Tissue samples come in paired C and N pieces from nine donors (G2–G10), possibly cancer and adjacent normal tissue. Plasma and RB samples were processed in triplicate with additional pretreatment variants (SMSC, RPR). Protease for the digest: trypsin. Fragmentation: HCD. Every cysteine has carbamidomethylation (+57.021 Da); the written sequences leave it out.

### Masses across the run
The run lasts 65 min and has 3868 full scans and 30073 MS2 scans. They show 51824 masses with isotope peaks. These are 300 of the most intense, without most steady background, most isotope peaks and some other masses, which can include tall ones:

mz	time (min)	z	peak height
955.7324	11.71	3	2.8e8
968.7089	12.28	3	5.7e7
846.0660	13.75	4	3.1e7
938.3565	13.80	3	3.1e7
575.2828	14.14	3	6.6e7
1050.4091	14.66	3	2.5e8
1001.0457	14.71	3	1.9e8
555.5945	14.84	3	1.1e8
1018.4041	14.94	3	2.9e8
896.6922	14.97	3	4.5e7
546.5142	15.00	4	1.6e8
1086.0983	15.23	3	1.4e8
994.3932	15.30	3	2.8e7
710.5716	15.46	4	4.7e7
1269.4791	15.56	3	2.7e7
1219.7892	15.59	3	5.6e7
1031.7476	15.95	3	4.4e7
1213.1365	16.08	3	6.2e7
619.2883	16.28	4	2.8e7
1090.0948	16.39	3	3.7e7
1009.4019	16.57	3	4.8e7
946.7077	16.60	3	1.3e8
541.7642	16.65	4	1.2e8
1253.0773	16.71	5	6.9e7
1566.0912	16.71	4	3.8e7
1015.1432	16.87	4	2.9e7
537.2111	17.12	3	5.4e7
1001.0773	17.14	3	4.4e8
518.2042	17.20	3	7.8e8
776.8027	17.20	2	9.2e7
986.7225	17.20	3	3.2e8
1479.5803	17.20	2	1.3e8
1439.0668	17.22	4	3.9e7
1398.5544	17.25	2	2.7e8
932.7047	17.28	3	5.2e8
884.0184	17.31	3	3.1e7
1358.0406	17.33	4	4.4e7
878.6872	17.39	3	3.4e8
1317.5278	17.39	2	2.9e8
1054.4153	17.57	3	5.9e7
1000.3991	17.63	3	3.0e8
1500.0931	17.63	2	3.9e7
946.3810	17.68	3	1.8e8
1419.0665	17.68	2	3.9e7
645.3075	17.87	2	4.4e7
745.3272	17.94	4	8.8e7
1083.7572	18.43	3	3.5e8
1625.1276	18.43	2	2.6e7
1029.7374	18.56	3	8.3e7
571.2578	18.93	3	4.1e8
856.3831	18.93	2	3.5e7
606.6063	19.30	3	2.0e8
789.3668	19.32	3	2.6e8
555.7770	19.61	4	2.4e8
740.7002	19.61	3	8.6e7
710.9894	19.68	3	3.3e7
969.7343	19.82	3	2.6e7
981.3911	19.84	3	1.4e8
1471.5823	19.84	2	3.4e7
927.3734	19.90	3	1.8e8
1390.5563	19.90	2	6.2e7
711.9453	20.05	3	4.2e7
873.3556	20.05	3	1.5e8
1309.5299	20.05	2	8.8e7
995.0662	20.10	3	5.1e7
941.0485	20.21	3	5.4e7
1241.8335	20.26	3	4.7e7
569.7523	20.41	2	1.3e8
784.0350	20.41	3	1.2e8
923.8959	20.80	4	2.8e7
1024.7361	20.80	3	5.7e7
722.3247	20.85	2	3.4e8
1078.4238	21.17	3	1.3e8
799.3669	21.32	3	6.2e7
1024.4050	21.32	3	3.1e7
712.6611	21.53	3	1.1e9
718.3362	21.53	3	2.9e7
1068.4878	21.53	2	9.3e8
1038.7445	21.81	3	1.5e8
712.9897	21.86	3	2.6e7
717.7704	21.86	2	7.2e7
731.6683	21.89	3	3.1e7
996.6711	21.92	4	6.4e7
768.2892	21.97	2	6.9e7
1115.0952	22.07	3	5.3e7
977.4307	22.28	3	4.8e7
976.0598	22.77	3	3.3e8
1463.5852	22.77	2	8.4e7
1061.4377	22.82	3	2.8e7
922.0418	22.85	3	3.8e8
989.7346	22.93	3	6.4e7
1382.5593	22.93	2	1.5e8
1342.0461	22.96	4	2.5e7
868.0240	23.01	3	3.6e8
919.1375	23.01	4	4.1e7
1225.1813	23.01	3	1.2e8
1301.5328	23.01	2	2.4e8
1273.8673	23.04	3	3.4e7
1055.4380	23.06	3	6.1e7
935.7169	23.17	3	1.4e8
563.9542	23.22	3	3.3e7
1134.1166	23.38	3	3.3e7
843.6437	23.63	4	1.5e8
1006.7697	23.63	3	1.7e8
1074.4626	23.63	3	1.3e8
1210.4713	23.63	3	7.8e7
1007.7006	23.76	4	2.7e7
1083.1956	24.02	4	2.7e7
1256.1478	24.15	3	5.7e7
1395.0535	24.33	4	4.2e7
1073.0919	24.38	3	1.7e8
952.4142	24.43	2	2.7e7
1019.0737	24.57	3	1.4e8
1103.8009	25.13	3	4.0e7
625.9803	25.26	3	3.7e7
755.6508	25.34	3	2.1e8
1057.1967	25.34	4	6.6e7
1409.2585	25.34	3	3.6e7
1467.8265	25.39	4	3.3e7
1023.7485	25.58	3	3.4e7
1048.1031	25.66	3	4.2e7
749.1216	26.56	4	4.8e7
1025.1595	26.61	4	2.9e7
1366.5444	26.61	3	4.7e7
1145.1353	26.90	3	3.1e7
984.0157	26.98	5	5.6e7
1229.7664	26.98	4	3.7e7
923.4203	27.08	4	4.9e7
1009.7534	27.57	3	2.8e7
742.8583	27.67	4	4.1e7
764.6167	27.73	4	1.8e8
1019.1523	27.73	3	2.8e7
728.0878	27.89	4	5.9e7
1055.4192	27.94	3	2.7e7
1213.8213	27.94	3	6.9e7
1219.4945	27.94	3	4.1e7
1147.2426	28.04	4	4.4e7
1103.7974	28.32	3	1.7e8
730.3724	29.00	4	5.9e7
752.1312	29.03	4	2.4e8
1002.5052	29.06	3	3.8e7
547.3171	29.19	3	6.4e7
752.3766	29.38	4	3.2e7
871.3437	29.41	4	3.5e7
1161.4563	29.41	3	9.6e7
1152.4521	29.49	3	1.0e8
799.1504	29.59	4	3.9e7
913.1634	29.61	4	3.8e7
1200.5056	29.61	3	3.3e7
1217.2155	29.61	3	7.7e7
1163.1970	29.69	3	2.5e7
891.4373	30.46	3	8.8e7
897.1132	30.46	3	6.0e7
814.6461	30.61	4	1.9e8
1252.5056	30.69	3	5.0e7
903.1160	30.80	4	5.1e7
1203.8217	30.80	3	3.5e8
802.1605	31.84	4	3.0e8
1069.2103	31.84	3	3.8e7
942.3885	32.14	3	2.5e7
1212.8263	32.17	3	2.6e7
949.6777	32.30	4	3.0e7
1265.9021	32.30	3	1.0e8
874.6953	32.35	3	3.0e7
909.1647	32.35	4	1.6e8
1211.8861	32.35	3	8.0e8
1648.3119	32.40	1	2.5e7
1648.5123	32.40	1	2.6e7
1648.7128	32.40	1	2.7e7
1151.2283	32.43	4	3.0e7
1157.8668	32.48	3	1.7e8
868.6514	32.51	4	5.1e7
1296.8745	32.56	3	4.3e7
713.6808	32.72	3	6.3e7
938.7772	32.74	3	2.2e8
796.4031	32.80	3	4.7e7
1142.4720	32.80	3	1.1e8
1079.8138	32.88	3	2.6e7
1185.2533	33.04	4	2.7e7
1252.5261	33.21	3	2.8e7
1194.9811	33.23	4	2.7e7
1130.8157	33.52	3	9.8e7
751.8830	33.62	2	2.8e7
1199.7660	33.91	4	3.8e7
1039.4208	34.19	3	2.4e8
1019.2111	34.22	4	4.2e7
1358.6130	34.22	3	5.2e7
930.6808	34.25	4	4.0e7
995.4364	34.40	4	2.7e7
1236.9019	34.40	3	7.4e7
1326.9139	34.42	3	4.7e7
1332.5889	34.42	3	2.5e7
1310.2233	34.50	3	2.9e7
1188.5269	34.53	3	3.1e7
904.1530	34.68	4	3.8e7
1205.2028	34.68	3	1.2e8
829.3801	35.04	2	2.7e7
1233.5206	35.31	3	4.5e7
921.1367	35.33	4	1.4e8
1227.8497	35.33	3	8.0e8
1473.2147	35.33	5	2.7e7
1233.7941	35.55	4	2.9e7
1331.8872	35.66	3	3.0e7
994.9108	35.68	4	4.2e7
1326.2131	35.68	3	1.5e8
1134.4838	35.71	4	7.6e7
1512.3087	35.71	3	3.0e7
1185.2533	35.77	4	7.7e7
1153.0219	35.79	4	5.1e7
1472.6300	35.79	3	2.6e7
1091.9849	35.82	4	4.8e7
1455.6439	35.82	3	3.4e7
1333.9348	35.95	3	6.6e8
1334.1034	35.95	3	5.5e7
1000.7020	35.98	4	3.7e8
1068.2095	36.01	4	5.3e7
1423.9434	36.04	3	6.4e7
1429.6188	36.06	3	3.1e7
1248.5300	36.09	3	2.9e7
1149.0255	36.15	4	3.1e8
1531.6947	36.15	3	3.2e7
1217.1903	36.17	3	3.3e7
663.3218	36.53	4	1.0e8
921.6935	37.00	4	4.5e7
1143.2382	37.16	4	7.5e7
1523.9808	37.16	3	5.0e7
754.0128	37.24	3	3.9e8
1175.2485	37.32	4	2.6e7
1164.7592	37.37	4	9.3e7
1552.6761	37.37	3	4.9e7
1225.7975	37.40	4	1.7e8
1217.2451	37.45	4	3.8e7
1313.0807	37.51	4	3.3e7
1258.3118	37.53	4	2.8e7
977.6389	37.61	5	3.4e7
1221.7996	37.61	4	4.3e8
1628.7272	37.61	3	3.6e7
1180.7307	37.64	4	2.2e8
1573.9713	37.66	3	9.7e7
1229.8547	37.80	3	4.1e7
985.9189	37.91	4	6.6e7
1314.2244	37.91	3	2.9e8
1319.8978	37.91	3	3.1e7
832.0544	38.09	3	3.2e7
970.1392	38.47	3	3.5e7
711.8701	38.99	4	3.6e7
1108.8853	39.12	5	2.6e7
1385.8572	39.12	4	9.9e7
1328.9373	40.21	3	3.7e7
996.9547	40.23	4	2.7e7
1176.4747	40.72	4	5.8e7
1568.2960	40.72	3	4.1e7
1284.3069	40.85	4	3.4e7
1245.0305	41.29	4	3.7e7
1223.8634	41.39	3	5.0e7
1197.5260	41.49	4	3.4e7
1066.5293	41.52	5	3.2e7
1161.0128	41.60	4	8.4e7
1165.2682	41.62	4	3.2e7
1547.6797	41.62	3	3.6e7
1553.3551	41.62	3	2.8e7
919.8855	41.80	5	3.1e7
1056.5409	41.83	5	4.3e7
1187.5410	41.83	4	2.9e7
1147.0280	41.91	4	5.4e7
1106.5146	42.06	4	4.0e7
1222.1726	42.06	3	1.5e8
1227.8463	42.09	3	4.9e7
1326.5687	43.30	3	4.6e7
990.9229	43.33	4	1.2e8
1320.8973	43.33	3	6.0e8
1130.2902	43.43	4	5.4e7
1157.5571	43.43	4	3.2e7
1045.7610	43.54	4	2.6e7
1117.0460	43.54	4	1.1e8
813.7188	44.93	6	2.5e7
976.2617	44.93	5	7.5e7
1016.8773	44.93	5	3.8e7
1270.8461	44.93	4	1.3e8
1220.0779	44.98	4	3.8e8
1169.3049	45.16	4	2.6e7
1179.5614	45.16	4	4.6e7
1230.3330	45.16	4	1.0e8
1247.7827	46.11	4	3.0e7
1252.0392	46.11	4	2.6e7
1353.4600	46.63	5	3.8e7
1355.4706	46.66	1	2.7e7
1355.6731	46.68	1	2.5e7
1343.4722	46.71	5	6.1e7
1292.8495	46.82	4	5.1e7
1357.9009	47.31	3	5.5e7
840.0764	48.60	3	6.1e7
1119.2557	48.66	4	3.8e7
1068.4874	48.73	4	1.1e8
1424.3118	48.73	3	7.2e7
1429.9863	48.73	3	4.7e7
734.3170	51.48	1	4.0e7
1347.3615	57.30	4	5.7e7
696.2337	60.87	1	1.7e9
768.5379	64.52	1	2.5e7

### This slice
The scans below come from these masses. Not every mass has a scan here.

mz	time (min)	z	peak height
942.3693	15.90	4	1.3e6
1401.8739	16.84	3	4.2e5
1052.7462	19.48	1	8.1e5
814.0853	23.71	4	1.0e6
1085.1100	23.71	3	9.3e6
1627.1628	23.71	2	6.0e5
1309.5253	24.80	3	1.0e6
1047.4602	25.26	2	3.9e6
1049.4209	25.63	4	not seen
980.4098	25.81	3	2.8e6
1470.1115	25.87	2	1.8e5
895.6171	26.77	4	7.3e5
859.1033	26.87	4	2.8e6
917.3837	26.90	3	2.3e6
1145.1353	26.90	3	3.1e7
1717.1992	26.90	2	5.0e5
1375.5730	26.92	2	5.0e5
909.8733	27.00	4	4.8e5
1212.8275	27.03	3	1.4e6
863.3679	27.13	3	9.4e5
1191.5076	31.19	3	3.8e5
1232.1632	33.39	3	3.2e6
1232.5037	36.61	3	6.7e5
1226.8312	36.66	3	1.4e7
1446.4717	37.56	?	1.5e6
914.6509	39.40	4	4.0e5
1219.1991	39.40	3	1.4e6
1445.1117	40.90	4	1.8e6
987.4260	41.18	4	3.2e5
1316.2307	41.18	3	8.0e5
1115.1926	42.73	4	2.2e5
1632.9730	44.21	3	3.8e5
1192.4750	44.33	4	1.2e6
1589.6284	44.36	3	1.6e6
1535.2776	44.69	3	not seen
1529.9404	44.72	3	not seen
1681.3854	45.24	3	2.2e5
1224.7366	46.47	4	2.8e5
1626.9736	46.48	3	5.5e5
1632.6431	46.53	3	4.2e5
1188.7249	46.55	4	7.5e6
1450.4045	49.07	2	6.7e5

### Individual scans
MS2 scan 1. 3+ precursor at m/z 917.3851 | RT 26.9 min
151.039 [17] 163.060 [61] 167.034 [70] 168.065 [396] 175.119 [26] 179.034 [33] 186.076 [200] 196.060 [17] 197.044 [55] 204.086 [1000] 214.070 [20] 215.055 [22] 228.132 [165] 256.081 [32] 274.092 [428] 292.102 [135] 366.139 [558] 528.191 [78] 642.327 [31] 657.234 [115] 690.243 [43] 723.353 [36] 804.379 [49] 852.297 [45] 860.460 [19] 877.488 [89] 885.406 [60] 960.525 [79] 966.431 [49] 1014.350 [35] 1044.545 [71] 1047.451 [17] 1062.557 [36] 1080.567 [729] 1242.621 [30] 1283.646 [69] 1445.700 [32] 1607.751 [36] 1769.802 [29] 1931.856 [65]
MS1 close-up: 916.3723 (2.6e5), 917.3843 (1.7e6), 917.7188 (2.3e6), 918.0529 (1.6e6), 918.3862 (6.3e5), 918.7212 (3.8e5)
Top candidate: unidentified

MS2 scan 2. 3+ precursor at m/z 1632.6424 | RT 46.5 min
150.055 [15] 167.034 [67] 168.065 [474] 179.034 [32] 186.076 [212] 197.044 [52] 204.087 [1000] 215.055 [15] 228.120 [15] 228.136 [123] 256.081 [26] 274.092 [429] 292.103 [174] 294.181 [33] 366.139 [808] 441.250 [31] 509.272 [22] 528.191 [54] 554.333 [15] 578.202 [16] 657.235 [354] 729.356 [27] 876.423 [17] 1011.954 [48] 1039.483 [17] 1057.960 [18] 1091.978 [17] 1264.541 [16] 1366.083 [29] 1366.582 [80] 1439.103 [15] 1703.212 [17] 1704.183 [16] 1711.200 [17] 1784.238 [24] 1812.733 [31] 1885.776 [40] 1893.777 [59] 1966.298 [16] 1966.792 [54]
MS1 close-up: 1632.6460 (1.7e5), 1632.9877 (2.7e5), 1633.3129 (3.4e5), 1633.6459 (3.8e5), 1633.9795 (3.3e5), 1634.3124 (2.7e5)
Top candidate: unknown

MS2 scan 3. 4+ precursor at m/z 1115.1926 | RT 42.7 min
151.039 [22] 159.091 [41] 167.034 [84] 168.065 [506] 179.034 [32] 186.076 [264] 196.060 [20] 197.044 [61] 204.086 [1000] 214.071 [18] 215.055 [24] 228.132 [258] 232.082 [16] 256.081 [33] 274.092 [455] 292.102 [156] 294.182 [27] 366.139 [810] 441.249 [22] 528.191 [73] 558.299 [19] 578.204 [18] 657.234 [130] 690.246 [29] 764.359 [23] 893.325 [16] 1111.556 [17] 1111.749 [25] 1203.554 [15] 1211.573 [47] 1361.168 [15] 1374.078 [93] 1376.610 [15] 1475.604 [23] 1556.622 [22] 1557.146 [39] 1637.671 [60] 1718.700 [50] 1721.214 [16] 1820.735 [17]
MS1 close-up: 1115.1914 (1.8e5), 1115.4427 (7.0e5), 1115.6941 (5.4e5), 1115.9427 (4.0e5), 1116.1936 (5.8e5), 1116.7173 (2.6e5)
Top candidate: no confident match

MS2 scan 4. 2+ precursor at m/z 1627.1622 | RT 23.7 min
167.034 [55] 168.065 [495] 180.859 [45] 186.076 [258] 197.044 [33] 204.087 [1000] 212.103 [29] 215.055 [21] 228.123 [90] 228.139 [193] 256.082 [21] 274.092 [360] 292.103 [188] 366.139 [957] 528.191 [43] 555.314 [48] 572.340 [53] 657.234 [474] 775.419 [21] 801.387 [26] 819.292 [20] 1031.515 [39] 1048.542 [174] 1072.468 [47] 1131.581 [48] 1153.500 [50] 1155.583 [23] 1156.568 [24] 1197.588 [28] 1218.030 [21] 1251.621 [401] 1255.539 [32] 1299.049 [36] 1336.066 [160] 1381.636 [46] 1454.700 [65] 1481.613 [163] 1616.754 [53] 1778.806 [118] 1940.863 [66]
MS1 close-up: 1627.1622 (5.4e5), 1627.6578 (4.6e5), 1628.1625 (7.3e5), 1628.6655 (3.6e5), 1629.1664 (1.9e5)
Top candidate: AFGSNPN(HexNAc4Hex5NeuAc2)LTK, probability 0.90
Fragment assignments: y5 = 572.34 | b8 = 801.39 | y5-NH3 = 555.31 | HexNAc-2H2O oxonium = 168.07 | HexNAc-H2O oxonium = 186.08 | HexNAc oxonium = 204.09 | NeuAc-H2O oxonium = 274.09 | NeuAc oxonium = 292.10 | HexHexNAc oxonium = 366.14 | Hex2HexNAc oxonium = 528.19 | HexHexNAcNeuAc oxonium = 657.23 | Y0 = 1048.54 | Y1 = 1251.62 | Y2 = 1454.70 | Y3 = 1616.75 | Y4 = 1778.81 | Y5 = 1940.86 | int. NP = 212.10

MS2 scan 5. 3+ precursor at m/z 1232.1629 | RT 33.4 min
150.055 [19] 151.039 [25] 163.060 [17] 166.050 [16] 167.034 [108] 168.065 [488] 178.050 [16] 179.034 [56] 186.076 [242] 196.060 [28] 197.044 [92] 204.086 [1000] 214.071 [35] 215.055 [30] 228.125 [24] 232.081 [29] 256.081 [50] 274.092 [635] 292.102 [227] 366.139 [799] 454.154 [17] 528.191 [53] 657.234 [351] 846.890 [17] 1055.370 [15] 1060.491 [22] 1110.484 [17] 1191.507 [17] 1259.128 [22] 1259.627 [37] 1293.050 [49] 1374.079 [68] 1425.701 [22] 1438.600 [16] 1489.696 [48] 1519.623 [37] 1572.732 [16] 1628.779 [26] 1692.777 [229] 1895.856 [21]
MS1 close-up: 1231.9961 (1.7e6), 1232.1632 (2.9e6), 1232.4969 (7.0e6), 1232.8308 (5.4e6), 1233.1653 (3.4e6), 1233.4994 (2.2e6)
Top candidate: no confident match

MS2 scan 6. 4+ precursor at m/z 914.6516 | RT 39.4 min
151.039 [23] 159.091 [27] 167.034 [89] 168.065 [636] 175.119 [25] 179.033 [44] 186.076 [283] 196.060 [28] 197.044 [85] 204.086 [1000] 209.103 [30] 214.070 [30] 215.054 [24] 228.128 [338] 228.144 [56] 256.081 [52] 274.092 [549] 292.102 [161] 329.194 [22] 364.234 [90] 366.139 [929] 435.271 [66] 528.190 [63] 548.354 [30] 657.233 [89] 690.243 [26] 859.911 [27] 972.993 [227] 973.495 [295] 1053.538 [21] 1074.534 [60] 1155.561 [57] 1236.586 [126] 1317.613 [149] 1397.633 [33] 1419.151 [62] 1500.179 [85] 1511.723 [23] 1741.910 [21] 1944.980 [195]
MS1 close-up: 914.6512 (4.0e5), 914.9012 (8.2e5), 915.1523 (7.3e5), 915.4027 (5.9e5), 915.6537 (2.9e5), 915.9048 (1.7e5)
Top candidate: LLHALGGDDFLGMLN(HexNAc4Hex5NeuAc1)R, probability 0.90
Fragment assignments: y1 = 175.12 | b3 = 364.23 | b4 = 435.27 | b5 = 548.35 | HexNAc-2H2O oxonium = 168.07 | HexNAc-H2O oxonium = 186.08 | HexNAc oxonium = 204.09 | NeuAc-H2O oxonium = 274.09 | NeuAc oxonium = 292.10 | HexHexNAc oxonium = 366.14 | Hex2HexNAc oxonium = 528.19 | HexHexNAcNeuAc oxonium = 657.23 | Y1++ = 972.99 | Y2++ = 1074.53 | Y3++ = 1155.56 | Y4++ = 1236.59 | Y5++ = 1317.61 | Y0 = 1741.91 | Y1 = 1944.98 | int. HA = 209.10 | Y1++ isotope = 973.50

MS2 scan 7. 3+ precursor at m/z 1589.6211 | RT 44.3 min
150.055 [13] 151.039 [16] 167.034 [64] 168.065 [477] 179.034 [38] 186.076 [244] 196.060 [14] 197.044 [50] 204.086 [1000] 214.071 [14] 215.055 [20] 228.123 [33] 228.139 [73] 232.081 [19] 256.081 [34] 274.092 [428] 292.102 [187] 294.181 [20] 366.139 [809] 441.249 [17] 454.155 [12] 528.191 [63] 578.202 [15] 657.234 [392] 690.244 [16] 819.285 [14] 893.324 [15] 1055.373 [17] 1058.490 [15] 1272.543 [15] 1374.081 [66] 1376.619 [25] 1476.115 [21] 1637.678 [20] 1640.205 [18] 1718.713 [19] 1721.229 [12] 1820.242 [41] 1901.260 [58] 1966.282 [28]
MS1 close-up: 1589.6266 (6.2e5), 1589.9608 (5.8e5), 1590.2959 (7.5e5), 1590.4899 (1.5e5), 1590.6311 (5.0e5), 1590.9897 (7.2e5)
Top candidate: unidentified

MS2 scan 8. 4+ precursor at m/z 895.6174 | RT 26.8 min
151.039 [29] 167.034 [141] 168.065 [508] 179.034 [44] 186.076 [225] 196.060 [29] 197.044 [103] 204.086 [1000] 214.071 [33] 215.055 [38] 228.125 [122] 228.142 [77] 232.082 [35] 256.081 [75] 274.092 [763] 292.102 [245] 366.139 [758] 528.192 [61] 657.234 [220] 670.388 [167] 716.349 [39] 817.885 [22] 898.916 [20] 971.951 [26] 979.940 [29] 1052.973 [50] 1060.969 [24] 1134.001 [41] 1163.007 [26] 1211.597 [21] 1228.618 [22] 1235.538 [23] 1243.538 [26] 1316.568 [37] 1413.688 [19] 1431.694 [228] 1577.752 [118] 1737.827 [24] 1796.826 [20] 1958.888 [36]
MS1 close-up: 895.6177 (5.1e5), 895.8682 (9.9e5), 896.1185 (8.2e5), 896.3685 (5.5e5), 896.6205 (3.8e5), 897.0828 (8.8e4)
Top candidate: no peptide assigned

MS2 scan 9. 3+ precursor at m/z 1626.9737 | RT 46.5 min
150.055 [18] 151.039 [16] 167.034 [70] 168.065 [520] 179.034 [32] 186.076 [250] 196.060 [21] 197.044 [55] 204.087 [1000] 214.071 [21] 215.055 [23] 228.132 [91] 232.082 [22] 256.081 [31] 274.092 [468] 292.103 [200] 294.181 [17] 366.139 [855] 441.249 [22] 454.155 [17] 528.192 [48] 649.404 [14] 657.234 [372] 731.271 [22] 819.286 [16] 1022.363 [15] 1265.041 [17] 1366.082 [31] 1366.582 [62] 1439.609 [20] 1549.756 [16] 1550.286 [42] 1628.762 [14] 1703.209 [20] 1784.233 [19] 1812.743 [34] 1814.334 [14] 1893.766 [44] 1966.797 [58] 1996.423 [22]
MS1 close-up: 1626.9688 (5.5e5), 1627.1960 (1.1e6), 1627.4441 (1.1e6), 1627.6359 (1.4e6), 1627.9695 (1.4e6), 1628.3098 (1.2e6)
Top candidate: no confident match

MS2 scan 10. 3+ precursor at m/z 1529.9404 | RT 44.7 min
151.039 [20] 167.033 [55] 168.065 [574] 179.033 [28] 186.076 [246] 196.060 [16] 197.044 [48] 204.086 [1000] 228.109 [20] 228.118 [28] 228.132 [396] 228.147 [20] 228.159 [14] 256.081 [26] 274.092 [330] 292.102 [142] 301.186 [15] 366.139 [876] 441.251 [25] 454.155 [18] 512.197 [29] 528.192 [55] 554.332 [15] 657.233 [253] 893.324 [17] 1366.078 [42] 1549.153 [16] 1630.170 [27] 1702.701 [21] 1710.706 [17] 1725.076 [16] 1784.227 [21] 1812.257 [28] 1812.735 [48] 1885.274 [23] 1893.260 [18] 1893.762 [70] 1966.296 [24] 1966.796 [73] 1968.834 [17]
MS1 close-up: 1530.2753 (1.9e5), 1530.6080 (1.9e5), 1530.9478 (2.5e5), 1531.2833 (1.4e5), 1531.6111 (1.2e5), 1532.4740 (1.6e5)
Top candidate: no confident match

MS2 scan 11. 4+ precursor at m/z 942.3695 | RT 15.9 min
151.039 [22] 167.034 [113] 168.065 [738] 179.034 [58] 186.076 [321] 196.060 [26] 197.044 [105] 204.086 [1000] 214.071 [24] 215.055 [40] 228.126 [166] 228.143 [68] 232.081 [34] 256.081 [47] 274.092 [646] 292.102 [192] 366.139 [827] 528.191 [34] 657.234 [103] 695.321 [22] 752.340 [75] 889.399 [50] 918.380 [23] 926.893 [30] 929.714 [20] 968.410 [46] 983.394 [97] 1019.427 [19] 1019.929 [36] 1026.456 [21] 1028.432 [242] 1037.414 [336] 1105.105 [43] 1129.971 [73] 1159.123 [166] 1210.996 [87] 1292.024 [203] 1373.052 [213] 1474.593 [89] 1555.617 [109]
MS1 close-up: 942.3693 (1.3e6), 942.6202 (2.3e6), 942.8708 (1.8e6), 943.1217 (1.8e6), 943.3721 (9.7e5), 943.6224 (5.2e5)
Top candidate: no confident match

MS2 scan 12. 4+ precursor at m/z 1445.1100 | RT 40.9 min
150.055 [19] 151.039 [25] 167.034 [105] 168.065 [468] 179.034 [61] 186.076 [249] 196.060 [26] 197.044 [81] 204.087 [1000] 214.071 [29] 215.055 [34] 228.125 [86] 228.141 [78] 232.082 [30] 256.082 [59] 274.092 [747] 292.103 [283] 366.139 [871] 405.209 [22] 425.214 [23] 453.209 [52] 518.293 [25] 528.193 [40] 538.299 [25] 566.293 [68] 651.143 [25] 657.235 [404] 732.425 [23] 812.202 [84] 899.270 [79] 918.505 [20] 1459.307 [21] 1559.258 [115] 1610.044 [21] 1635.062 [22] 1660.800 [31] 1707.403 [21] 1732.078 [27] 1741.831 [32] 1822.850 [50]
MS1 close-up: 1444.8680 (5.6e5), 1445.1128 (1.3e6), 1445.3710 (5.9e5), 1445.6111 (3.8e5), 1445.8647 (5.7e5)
Top candidate: no reliable match

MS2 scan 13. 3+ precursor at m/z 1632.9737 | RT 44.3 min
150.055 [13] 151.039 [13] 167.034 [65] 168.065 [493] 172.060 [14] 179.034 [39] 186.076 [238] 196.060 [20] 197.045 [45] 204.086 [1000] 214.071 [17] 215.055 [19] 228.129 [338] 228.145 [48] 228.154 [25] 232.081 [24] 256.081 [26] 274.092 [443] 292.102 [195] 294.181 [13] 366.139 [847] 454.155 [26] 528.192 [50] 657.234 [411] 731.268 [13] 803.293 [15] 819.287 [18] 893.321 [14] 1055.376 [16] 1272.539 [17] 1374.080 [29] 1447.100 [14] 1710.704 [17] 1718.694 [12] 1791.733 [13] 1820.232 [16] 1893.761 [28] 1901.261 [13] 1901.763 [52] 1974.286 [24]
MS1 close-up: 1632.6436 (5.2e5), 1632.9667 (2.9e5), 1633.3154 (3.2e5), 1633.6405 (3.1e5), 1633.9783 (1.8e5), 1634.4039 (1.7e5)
Top candidate: unassigned

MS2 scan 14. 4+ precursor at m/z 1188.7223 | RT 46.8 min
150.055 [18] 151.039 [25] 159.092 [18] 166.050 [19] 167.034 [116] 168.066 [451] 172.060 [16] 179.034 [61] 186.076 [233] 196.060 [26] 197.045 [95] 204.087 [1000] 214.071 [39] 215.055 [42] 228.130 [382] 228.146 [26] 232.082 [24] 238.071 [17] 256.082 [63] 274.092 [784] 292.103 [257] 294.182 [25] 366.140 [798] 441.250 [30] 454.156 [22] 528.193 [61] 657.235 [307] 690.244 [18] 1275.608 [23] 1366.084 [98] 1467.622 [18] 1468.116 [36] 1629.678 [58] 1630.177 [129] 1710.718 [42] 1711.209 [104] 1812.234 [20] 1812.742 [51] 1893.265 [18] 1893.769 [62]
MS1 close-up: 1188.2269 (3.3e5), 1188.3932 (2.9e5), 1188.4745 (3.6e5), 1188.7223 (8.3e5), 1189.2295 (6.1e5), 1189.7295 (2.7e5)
Top candidate: no confident match

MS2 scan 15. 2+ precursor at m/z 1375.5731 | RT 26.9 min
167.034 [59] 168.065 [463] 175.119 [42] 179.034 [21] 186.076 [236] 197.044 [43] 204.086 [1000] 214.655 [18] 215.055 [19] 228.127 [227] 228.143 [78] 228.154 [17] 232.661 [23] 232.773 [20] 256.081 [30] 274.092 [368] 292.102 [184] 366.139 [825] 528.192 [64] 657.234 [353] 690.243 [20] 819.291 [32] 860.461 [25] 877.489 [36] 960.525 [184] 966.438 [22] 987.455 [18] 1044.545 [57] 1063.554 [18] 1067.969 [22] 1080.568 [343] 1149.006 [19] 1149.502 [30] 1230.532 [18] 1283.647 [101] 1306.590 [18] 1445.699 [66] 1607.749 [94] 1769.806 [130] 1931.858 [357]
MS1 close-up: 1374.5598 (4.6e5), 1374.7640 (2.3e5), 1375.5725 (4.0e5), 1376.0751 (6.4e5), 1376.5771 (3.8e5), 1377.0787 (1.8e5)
Top candidate: not identified

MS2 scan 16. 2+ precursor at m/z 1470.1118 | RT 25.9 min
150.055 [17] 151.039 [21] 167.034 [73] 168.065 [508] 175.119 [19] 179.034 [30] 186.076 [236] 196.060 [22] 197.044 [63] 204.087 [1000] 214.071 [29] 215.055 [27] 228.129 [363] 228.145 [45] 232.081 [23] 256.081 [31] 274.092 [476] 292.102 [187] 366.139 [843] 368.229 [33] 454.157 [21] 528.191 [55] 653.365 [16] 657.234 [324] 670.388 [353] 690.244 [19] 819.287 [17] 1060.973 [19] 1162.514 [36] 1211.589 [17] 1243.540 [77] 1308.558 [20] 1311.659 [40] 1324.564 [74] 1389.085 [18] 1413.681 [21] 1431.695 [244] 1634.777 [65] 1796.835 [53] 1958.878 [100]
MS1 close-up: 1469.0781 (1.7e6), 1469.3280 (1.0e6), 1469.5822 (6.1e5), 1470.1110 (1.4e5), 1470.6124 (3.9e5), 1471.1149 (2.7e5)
Top candidate: EN(HexNAc3Hex5NeuAc1)ISDPTSPLR, probability 0.90
Fragment assignments: y1 = 175.12 | y6 = 670.39 | y3-NH3 = 368.23 | y6-NH3 = 653.37 | HexNAc-2H2O oxonium = 168.07 | HexNAc-H2O oxonium = 186.08 | HexNAc oxonium = 204.09 | NeuAc-H2O oxonium = 274.09 | NeuAc oxonium = 292.10 | HexHexNAc oxonium = 366.14 | Hex2HexNAc oxonium = 528.19 | HexHexNAcNeuAc oxonium = 657.23 | Y5++ = 1060.97 | Y1 = 1431.70 | Y2 = 1634.78 | Y3 = 1796.84 | Y4 = 1958.88

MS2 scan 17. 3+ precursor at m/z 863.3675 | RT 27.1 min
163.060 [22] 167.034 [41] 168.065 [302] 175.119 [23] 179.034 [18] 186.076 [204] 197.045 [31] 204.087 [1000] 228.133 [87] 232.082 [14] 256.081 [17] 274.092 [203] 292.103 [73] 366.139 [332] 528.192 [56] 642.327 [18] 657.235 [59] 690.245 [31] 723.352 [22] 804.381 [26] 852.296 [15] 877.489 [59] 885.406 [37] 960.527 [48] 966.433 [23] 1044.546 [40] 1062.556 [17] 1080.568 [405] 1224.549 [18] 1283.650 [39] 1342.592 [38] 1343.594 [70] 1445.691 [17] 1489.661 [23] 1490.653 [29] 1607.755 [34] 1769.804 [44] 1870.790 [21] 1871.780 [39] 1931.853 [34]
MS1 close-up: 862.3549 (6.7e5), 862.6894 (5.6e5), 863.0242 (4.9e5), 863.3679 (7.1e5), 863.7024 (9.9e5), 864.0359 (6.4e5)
Top candidate: no confident match

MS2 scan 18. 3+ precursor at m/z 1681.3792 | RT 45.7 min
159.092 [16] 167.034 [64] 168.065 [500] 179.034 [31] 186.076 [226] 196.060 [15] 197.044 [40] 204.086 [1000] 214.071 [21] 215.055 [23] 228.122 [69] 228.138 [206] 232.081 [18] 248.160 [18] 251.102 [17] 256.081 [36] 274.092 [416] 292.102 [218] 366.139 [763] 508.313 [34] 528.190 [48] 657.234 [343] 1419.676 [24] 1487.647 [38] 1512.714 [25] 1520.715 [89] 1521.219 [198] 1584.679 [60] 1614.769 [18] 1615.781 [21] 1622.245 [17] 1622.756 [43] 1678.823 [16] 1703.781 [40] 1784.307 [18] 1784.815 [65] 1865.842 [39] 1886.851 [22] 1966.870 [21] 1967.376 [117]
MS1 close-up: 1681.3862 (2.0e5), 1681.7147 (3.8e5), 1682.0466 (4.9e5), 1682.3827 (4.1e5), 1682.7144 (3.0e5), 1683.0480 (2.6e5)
Top candidate: unidentified

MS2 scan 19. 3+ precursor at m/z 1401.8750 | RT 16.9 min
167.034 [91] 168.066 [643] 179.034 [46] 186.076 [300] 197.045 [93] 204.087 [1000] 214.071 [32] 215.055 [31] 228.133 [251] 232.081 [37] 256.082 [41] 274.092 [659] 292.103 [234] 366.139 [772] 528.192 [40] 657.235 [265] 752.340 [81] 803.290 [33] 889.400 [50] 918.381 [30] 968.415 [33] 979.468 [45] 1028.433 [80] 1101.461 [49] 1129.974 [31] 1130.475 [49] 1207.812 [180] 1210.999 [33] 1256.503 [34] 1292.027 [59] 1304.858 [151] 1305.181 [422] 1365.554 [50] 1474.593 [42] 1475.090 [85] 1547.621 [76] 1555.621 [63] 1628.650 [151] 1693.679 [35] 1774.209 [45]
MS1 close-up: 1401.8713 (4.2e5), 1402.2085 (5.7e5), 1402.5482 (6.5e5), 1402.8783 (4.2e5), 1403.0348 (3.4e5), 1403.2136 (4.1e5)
Top candidate: not identified

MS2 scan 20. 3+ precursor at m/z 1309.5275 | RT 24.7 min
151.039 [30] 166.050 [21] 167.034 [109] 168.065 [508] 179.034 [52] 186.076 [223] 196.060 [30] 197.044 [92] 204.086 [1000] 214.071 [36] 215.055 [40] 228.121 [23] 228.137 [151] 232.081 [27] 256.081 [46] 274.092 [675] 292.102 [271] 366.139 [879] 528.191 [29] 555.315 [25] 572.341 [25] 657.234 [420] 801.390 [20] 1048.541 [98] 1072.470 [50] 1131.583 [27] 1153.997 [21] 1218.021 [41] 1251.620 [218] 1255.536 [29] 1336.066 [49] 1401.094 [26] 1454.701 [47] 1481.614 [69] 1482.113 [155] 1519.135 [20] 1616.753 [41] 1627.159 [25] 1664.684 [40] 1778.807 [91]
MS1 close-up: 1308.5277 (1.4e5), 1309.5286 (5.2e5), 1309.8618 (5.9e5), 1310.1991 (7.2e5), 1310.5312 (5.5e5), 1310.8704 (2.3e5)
Top candidate: AFGSNPNLTK plus an N-glycan near 2878 Da; its composition is open, probability 0.90
Fragment assignments: y5 = 572.34 | b8 = 801.39 | y5-NH3 = 555.32 | HexNAc-2H2O oxonium = 168.07 | HexNAc-H2O oxonium = 186.08 | HexNAc oxonium = 204.09 | NeuAc-H2O oxonium = 274.09 | NeuAc oxonium = 292.10 | HexHexNAc oxonium = 366.14 | Hex2HexNAc oxonium = 528.19 | HexHexNAcNeuAc oxonium = 657.23 | Y0 = 1048.54 | Y1 = 1251.62 | Y2 = 1454.70 | Y3 = 1616.75 | Y4 = 1778.81 | int. NL = 228.14

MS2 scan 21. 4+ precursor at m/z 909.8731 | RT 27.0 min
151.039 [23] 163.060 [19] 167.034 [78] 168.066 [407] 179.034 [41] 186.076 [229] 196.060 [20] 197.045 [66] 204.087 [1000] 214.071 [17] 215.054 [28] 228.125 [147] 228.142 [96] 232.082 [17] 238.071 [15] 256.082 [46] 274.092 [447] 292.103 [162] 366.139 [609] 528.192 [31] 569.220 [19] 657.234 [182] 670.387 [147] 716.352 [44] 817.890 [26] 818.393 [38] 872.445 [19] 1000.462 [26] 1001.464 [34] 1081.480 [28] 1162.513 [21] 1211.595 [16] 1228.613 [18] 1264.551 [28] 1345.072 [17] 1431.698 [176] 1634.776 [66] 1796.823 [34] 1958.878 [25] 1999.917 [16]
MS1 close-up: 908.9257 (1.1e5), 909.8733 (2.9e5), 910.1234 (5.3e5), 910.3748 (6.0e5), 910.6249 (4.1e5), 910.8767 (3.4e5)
Top candidate: EN(HexNAc5Hex5NeuAc2)ISDPTSPLR, probability 0.90
Fragment assignments: y6 = 670.39 | y8 = 872.45 | HexNAc-2H2O oxonium = 168.07 | HexNAc-H2O oxonium = 186.08 | HexNAc oxonium = 204.09 | NeuAc-H2O oxonium = 274.09 | NeuAc oxonium = 292.10 | HexHexNAc oxonium = 366.14 | Hex2HexNAc oxonium = 528.19 | HexHexNAcNeuAc oxonium = 657.23 | Y1++ = 716.35 | Y2++ = 817.89 | Y0 = 1228.61 | Y1 = 1431.70 | Y2 = 1634.78 | Y3 = 1796.82 | Y4 = 1958.88 | Y2++ isotope = 818.39

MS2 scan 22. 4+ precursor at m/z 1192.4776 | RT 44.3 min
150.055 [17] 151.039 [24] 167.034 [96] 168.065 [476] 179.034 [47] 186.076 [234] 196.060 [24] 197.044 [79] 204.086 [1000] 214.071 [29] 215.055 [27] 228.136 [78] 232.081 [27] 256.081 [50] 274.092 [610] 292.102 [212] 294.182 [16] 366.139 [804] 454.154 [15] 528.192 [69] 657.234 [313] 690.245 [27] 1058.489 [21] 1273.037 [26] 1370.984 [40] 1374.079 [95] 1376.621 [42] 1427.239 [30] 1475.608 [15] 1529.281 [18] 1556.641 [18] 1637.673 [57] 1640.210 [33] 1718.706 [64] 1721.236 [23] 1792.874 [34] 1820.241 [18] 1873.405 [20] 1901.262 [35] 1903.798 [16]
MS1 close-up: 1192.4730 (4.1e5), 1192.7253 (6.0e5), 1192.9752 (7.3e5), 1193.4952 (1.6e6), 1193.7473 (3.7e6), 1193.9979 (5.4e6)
Top candidate: unknown

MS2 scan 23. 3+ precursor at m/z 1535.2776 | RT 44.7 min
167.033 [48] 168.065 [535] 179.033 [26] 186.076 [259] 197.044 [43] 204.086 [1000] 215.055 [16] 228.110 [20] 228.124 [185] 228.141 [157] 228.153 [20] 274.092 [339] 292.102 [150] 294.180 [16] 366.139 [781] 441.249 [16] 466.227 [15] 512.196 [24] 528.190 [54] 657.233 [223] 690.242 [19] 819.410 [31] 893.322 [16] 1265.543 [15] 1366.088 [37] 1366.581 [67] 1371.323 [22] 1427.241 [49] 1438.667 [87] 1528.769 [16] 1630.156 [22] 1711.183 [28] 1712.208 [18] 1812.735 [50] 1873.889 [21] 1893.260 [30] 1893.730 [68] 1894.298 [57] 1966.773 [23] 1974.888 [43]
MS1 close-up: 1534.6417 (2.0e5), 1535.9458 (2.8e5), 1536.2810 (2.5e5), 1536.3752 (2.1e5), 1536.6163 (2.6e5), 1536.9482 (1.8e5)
Top candidate: no reliable match

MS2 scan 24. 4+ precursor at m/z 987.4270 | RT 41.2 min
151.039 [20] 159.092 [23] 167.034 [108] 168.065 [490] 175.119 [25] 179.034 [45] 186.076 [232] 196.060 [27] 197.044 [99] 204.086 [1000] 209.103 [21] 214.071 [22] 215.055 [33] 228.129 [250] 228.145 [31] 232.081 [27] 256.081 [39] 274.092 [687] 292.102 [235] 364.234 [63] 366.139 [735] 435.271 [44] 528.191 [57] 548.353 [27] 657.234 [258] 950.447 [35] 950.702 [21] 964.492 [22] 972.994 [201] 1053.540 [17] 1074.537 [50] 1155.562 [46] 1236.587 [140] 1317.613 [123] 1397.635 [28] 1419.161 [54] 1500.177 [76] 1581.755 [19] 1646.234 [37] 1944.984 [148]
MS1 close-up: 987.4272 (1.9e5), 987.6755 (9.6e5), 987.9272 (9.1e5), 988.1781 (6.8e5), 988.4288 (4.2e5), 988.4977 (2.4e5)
Top candidate: LLHALGGDDFLGMLN(HexNAc4Hex5NeuAc2)R, probability 0.90
Fragment assignments: y1 = 175.12 | b3 = 364.23 | b4 = 435.27 | b5 = 548.35 | HexNAc-2H2O oxonium = 168.07 | HexNAc-H2O oxonium = 186.08 | HexNAc oxonium = 204.09 | NeuAc-H2O oxonium = 274.09 | NeuAc oxonium = 292.10 | HexHexNAc oxonium = 366.14 | Hex2HexNAc oxonium = 528.19 | HexHexNAcNeuAc oxonium = 657.23 | Y1++ = 972.99 | Y2++ = 1074.54 | Y3++ = 1155.56 | Y4++ = 1236.59 | Y5++ = 1317.61 | Y1 = 1944.98 | int. HA = 209.10

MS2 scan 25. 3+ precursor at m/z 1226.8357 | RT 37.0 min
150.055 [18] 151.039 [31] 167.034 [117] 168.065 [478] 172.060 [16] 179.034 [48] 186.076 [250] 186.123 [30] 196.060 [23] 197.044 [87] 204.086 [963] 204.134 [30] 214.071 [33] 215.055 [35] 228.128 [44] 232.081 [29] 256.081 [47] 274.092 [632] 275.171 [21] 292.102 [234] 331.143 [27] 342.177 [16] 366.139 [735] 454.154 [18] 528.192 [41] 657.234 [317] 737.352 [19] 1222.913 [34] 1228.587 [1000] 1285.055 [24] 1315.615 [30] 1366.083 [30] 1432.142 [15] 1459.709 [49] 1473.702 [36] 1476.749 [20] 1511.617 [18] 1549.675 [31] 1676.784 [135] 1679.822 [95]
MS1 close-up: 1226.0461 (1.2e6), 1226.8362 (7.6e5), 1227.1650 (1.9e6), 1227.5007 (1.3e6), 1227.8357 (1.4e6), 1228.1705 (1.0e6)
Top candidate: no peptide assigned

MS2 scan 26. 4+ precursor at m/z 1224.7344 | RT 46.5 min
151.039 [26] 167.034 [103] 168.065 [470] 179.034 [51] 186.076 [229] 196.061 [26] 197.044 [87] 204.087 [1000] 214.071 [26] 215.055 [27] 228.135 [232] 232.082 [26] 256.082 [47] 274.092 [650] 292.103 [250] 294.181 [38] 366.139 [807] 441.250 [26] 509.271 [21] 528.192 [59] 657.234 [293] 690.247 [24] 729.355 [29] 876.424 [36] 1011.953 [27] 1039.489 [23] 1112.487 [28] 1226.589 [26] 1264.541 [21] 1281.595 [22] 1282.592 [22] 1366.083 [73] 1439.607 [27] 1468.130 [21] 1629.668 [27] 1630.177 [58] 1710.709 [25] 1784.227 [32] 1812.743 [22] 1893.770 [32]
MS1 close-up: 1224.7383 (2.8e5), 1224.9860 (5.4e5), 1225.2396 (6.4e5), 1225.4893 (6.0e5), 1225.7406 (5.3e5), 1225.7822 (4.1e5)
Top candidate: no confident match

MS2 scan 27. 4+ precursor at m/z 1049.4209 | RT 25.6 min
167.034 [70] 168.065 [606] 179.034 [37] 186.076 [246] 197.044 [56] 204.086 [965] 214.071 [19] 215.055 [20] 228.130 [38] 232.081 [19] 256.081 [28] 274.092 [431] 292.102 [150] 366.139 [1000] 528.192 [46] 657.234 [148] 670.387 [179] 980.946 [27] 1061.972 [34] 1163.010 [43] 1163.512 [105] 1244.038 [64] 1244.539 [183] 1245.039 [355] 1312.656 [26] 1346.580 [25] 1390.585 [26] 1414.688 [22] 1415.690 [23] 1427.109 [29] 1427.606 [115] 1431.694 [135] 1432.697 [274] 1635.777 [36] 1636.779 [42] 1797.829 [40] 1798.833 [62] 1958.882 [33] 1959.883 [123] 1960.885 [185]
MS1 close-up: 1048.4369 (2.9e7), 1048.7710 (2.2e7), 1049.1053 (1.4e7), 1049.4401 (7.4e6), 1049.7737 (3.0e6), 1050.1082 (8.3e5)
Top candidate: no confident match

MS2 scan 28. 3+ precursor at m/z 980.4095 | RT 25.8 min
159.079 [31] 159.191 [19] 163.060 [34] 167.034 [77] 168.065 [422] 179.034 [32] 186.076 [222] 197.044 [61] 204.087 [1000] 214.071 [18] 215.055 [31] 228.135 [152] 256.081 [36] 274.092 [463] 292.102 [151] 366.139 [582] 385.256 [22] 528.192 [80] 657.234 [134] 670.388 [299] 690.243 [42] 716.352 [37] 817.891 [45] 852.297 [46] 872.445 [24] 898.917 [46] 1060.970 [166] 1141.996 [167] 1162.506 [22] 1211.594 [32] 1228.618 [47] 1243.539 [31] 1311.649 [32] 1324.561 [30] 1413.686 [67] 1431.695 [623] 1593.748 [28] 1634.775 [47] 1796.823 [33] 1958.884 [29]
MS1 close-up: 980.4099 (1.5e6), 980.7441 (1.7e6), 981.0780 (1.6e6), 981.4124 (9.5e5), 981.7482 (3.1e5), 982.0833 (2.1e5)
Top candidate: EN(HexNAc3Hex5NeuAc1)ISDPTSPLR, probability 0.90
Fragment assignments: y3 = 385.26 | y6 = 670.39 | y8 = 872.45 | y4-NH3++ = 228.14 | HexNAc-2H2O oxonium = 168.07 | HexNAc-H2O oxonium = 186.08 | HexNAc oxonium = 204.09 | NeuAc-H2O oxonium = 274.09 | NeuAc oxonium = 292.10 | HexHexNAc oxonium = 366.14 | Hex2HexNAc oxonium = 528.19 | HexHexNAcNeuAc oxonium = 657.23 | Y1++ = 716.35 | Y2++ = 817.89 | Y3++ = 898.92 | Y5++ = 1060.97 | Y0 = 1228.62 | Y1 = 1431.70 | Y2 = 1634.78 | Y3 = 1796.82 | Y4 = 1958.88

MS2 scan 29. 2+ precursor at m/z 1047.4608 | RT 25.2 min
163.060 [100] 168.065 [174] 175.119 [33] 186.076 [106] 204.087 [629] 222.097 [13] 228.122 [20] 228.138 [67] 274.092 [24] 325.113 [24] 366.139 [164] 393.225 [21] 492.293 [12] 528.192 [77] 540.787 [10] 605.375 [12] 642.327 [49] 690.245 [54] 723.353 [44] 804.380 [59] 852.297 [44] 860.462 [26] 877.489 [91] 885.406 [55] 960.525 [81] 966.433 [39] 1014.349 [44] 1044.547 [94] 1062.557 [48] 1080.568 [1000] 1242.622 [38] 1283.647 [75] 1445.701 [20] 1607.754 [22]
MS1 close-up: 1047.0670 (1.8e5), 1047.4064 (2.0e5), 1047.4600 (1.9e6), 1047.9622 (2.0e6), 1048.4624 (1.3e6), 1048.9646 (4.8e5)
Top candidate: N(HexNAc2Hex5)GTLVAFR, probability 0.90
Fragment assignments: y1 = 175.12 | y3 = 393.23 | y4 = 492.29 | y5 = 605.38 | HexNAc-2H2O oxonium = 168.07 | HexNAc-H2O oxonium = 186.08 | HexNAc oxonium = 204.09 | HexHexNAc oxonium = 366.14 | Hex2HexNAc oxonium = 528.19 | Y1++ = 540.79 | Y2++ = 642.33 | Y3++ = 723.35 | Y4++ = 804.38 | Y0 = 877.49 | Y5++ = 885.41 | Y1 = 1080.57 | Y2 = 1283.65 | Y3 = 1445.70 | Y4 = 1607.75

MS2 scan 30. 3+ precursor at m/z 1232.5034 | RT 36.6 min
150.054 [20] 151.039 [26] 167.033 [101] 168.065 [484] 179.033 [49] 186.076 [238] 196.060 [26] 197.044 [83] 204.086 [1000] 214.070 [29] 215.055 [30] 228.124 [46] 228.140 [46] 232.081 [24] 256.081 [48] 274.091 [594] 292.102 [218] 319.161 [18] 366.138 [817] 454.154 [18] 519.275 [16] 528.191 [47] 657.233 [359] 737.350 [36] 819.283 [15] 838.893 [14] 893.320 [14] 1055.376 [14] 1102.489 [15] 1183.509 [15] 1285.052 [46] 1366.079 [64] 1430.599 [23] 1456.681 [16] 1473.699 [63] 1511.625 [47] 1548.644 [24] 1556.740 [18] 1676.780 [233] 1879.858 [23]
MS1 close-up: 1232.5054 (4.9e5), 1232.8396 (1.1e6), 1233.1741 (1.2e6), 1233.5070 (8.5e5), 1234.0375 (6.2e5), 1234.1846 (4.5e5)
Top candidate: GAFISNFSMTVDGK, glycosylated (about 2222 Da of glycan, composition uncertain), probability 0.90
Fragment assignments: y3 = 319.16 | y5 = 519.28 | b7 = 737.35 | HexNAc-2H2O oxonium = 168.07 | HexNAc-H2O oxonium = 186.08 | HexNAc oxonium = 204.09 | NeuAc-H2O oxonium = 274.09 | NeuAc oxonium = 292.10 | HexHexNAc oxonium = 366.14 | Hex2HexNAc oxonium = 528.19 | HexHexNAcNeuAc oxonium = 657.23 | Y1++ = 838.89 | Y4++ = 1102.49 | Y5++ = 1183.51 | Y0 = 1473.70 | Y1 = 1676.78 | Y2 = 1879.86

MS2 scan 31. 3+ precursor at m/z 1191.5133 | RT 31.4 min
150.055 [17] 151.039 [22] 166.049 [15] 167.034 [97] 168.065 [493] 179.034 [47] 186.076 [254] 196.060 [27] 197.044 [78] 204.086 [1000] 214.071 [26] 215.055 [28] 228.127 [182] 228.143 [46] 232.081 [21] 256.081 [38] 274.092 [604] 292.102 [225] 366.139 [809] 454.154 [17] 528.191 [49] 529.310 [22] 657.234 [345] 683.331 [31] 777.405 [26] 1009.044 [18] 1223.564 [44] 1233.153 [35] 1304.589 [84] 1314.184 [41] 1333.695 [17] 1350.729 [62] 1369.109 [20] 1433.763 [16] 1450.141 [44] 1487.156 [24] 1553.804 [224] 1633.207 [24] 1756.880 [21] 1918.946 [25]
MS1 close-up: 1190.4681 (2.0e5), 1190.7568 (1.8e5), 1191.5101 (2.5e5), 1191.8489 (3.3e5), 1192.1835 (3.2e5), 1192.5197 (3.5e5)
Top candidate: unidentified

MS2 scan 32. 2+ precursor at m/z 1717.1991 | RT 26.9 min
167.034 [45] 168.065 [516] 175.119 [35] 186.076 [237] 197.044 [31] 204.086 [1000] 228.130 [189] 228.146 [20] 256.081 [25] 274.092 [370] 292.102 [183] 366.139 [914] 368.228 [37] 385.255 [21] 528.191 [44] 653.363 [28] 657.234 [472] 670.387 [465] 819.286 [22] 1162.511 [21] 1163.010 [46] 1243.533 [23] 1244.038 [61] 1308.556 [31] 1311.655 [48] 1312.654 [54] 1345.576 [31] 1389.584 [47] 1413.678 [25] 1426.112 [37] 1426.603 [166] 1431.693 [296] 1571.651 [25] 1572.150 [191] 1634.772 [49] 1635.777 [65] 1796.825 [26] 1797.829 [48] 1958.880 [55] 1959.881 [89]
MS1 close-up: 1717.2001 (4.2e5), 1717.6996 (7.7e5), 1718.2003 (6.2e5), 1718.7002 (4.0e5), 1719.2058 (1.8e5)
Top candidate: EN(HexNAc4Hex5NeuAc2)ISDPTSPLR, probability 0.90
Fragment assignments: y1 = 175.12 | y3 = 385.26 | y6 = 670.39 | y3-NH3 = 368.23 | y6-NH3 = 653.36 | HexNAc-2H2O oxonium = 168.07 | HexNAc-H2O oxonium = 186.08 | HexNAc oxonium = 204.09 | NeuAc-H2O oxonium = 274.09 | NeuAc oxonium = 292.10 | HexHexNAc oxonium = 366.14 | Hex2HexNAc oxonium = 528.19 | HexHexNAcNeuAc oxonium = 657.23 | Y1 = 1431.69 | Y2 = 1634.77 | Y3 = 1796.83 | Y4 = 1958.88 | Y2 isotope = 1635.78 | Y3 isotope = 1797.83 | Y4 isotope = 1959.88

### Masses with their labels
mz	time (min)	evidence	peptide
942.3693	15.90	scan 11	not assigned
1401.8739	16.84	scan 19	not assigned
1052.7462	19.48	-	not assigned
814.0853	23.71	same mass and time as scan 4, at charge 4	AFGSNPN(HexNAc4Hex5NeuAc2)LTK
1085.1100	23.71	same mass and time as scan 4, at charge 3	AFGSNPN(HexNAc4Hex5NeuAc2)LTK
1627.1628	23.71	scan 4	AFGSNPN(HexNAc4Hex5NeuAc2)LTK
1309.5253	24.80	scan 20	AFGSNPNLTK plus an N-glycan near 2878 Da; its composition is open
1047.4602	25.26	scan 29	N(HexNAc2Hex5)GTLVAFR
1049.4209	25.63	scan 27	not assigned
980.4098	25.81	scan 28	EN(HexNAc3Hex5NeuAc1)ISDPTSPLR
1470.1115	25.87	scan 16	EN(HexNAc3Hex5NeuAc1)ISDPTSPLR
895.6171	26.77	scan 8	not assigned
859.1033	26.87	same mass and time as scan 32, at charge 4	EN(HexNAc4Hex5NeuAc2)ISDPTSPLR
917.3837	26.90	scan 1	not assigned
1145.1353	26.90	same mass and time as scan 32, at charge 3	EN(HexNAc4Hex5NeuAc2)ISDPTSPLR
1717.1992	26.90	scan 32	EN(HexNAc4Hex5NeuAc2)ISDPTSPLR
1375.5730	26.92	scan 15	not assigned
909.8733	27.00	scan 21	EN(HexNAc5Hex5NeuAc2)ISDPTSPLR
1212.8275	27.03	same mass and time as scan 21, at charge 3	EN(HexNAc5Hex5NeuAc2)ISDPTSPLR
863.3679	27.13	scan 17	not assigned
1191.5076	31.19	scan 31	not assigned
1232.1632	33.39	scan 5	not assigned
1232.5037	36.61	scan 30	GAFISNFSMTVDGK carrying about 2222 Da of N-glycan of unsettled composition
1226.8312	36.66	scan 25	not assigned
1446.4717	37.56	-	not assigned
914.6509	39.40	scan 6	LLHALGGDDFLGMLN(HexNAc4Hex5NeuAc1)R
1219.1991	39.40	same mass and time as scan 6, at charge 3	LLHALGGDDFLGMLN(HexNAc4Hex5NeuAc1)R
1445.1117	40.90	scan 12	not assigned
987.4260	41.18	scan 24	LLHALGGDDFLGMLN(HexNAc4Hex5NeuAc2)R
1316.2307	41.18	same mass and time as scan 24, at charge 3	LLHALGGDDFLGMLN(HexNAc4Hex5NeuAc2)R
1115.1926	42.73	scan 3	not assigned
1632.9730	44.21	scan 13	not assigned
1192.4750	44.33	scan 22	not assigned
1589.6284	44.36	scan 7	not assigned
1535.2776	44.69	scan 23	not assigned
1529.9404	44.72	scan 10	not assigned
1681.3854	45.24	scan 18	not assigned
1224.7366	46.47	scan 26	not assigned
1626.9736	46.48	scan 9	not assigned
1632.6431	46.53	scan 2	not assigned
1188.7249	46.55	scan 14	not assigned
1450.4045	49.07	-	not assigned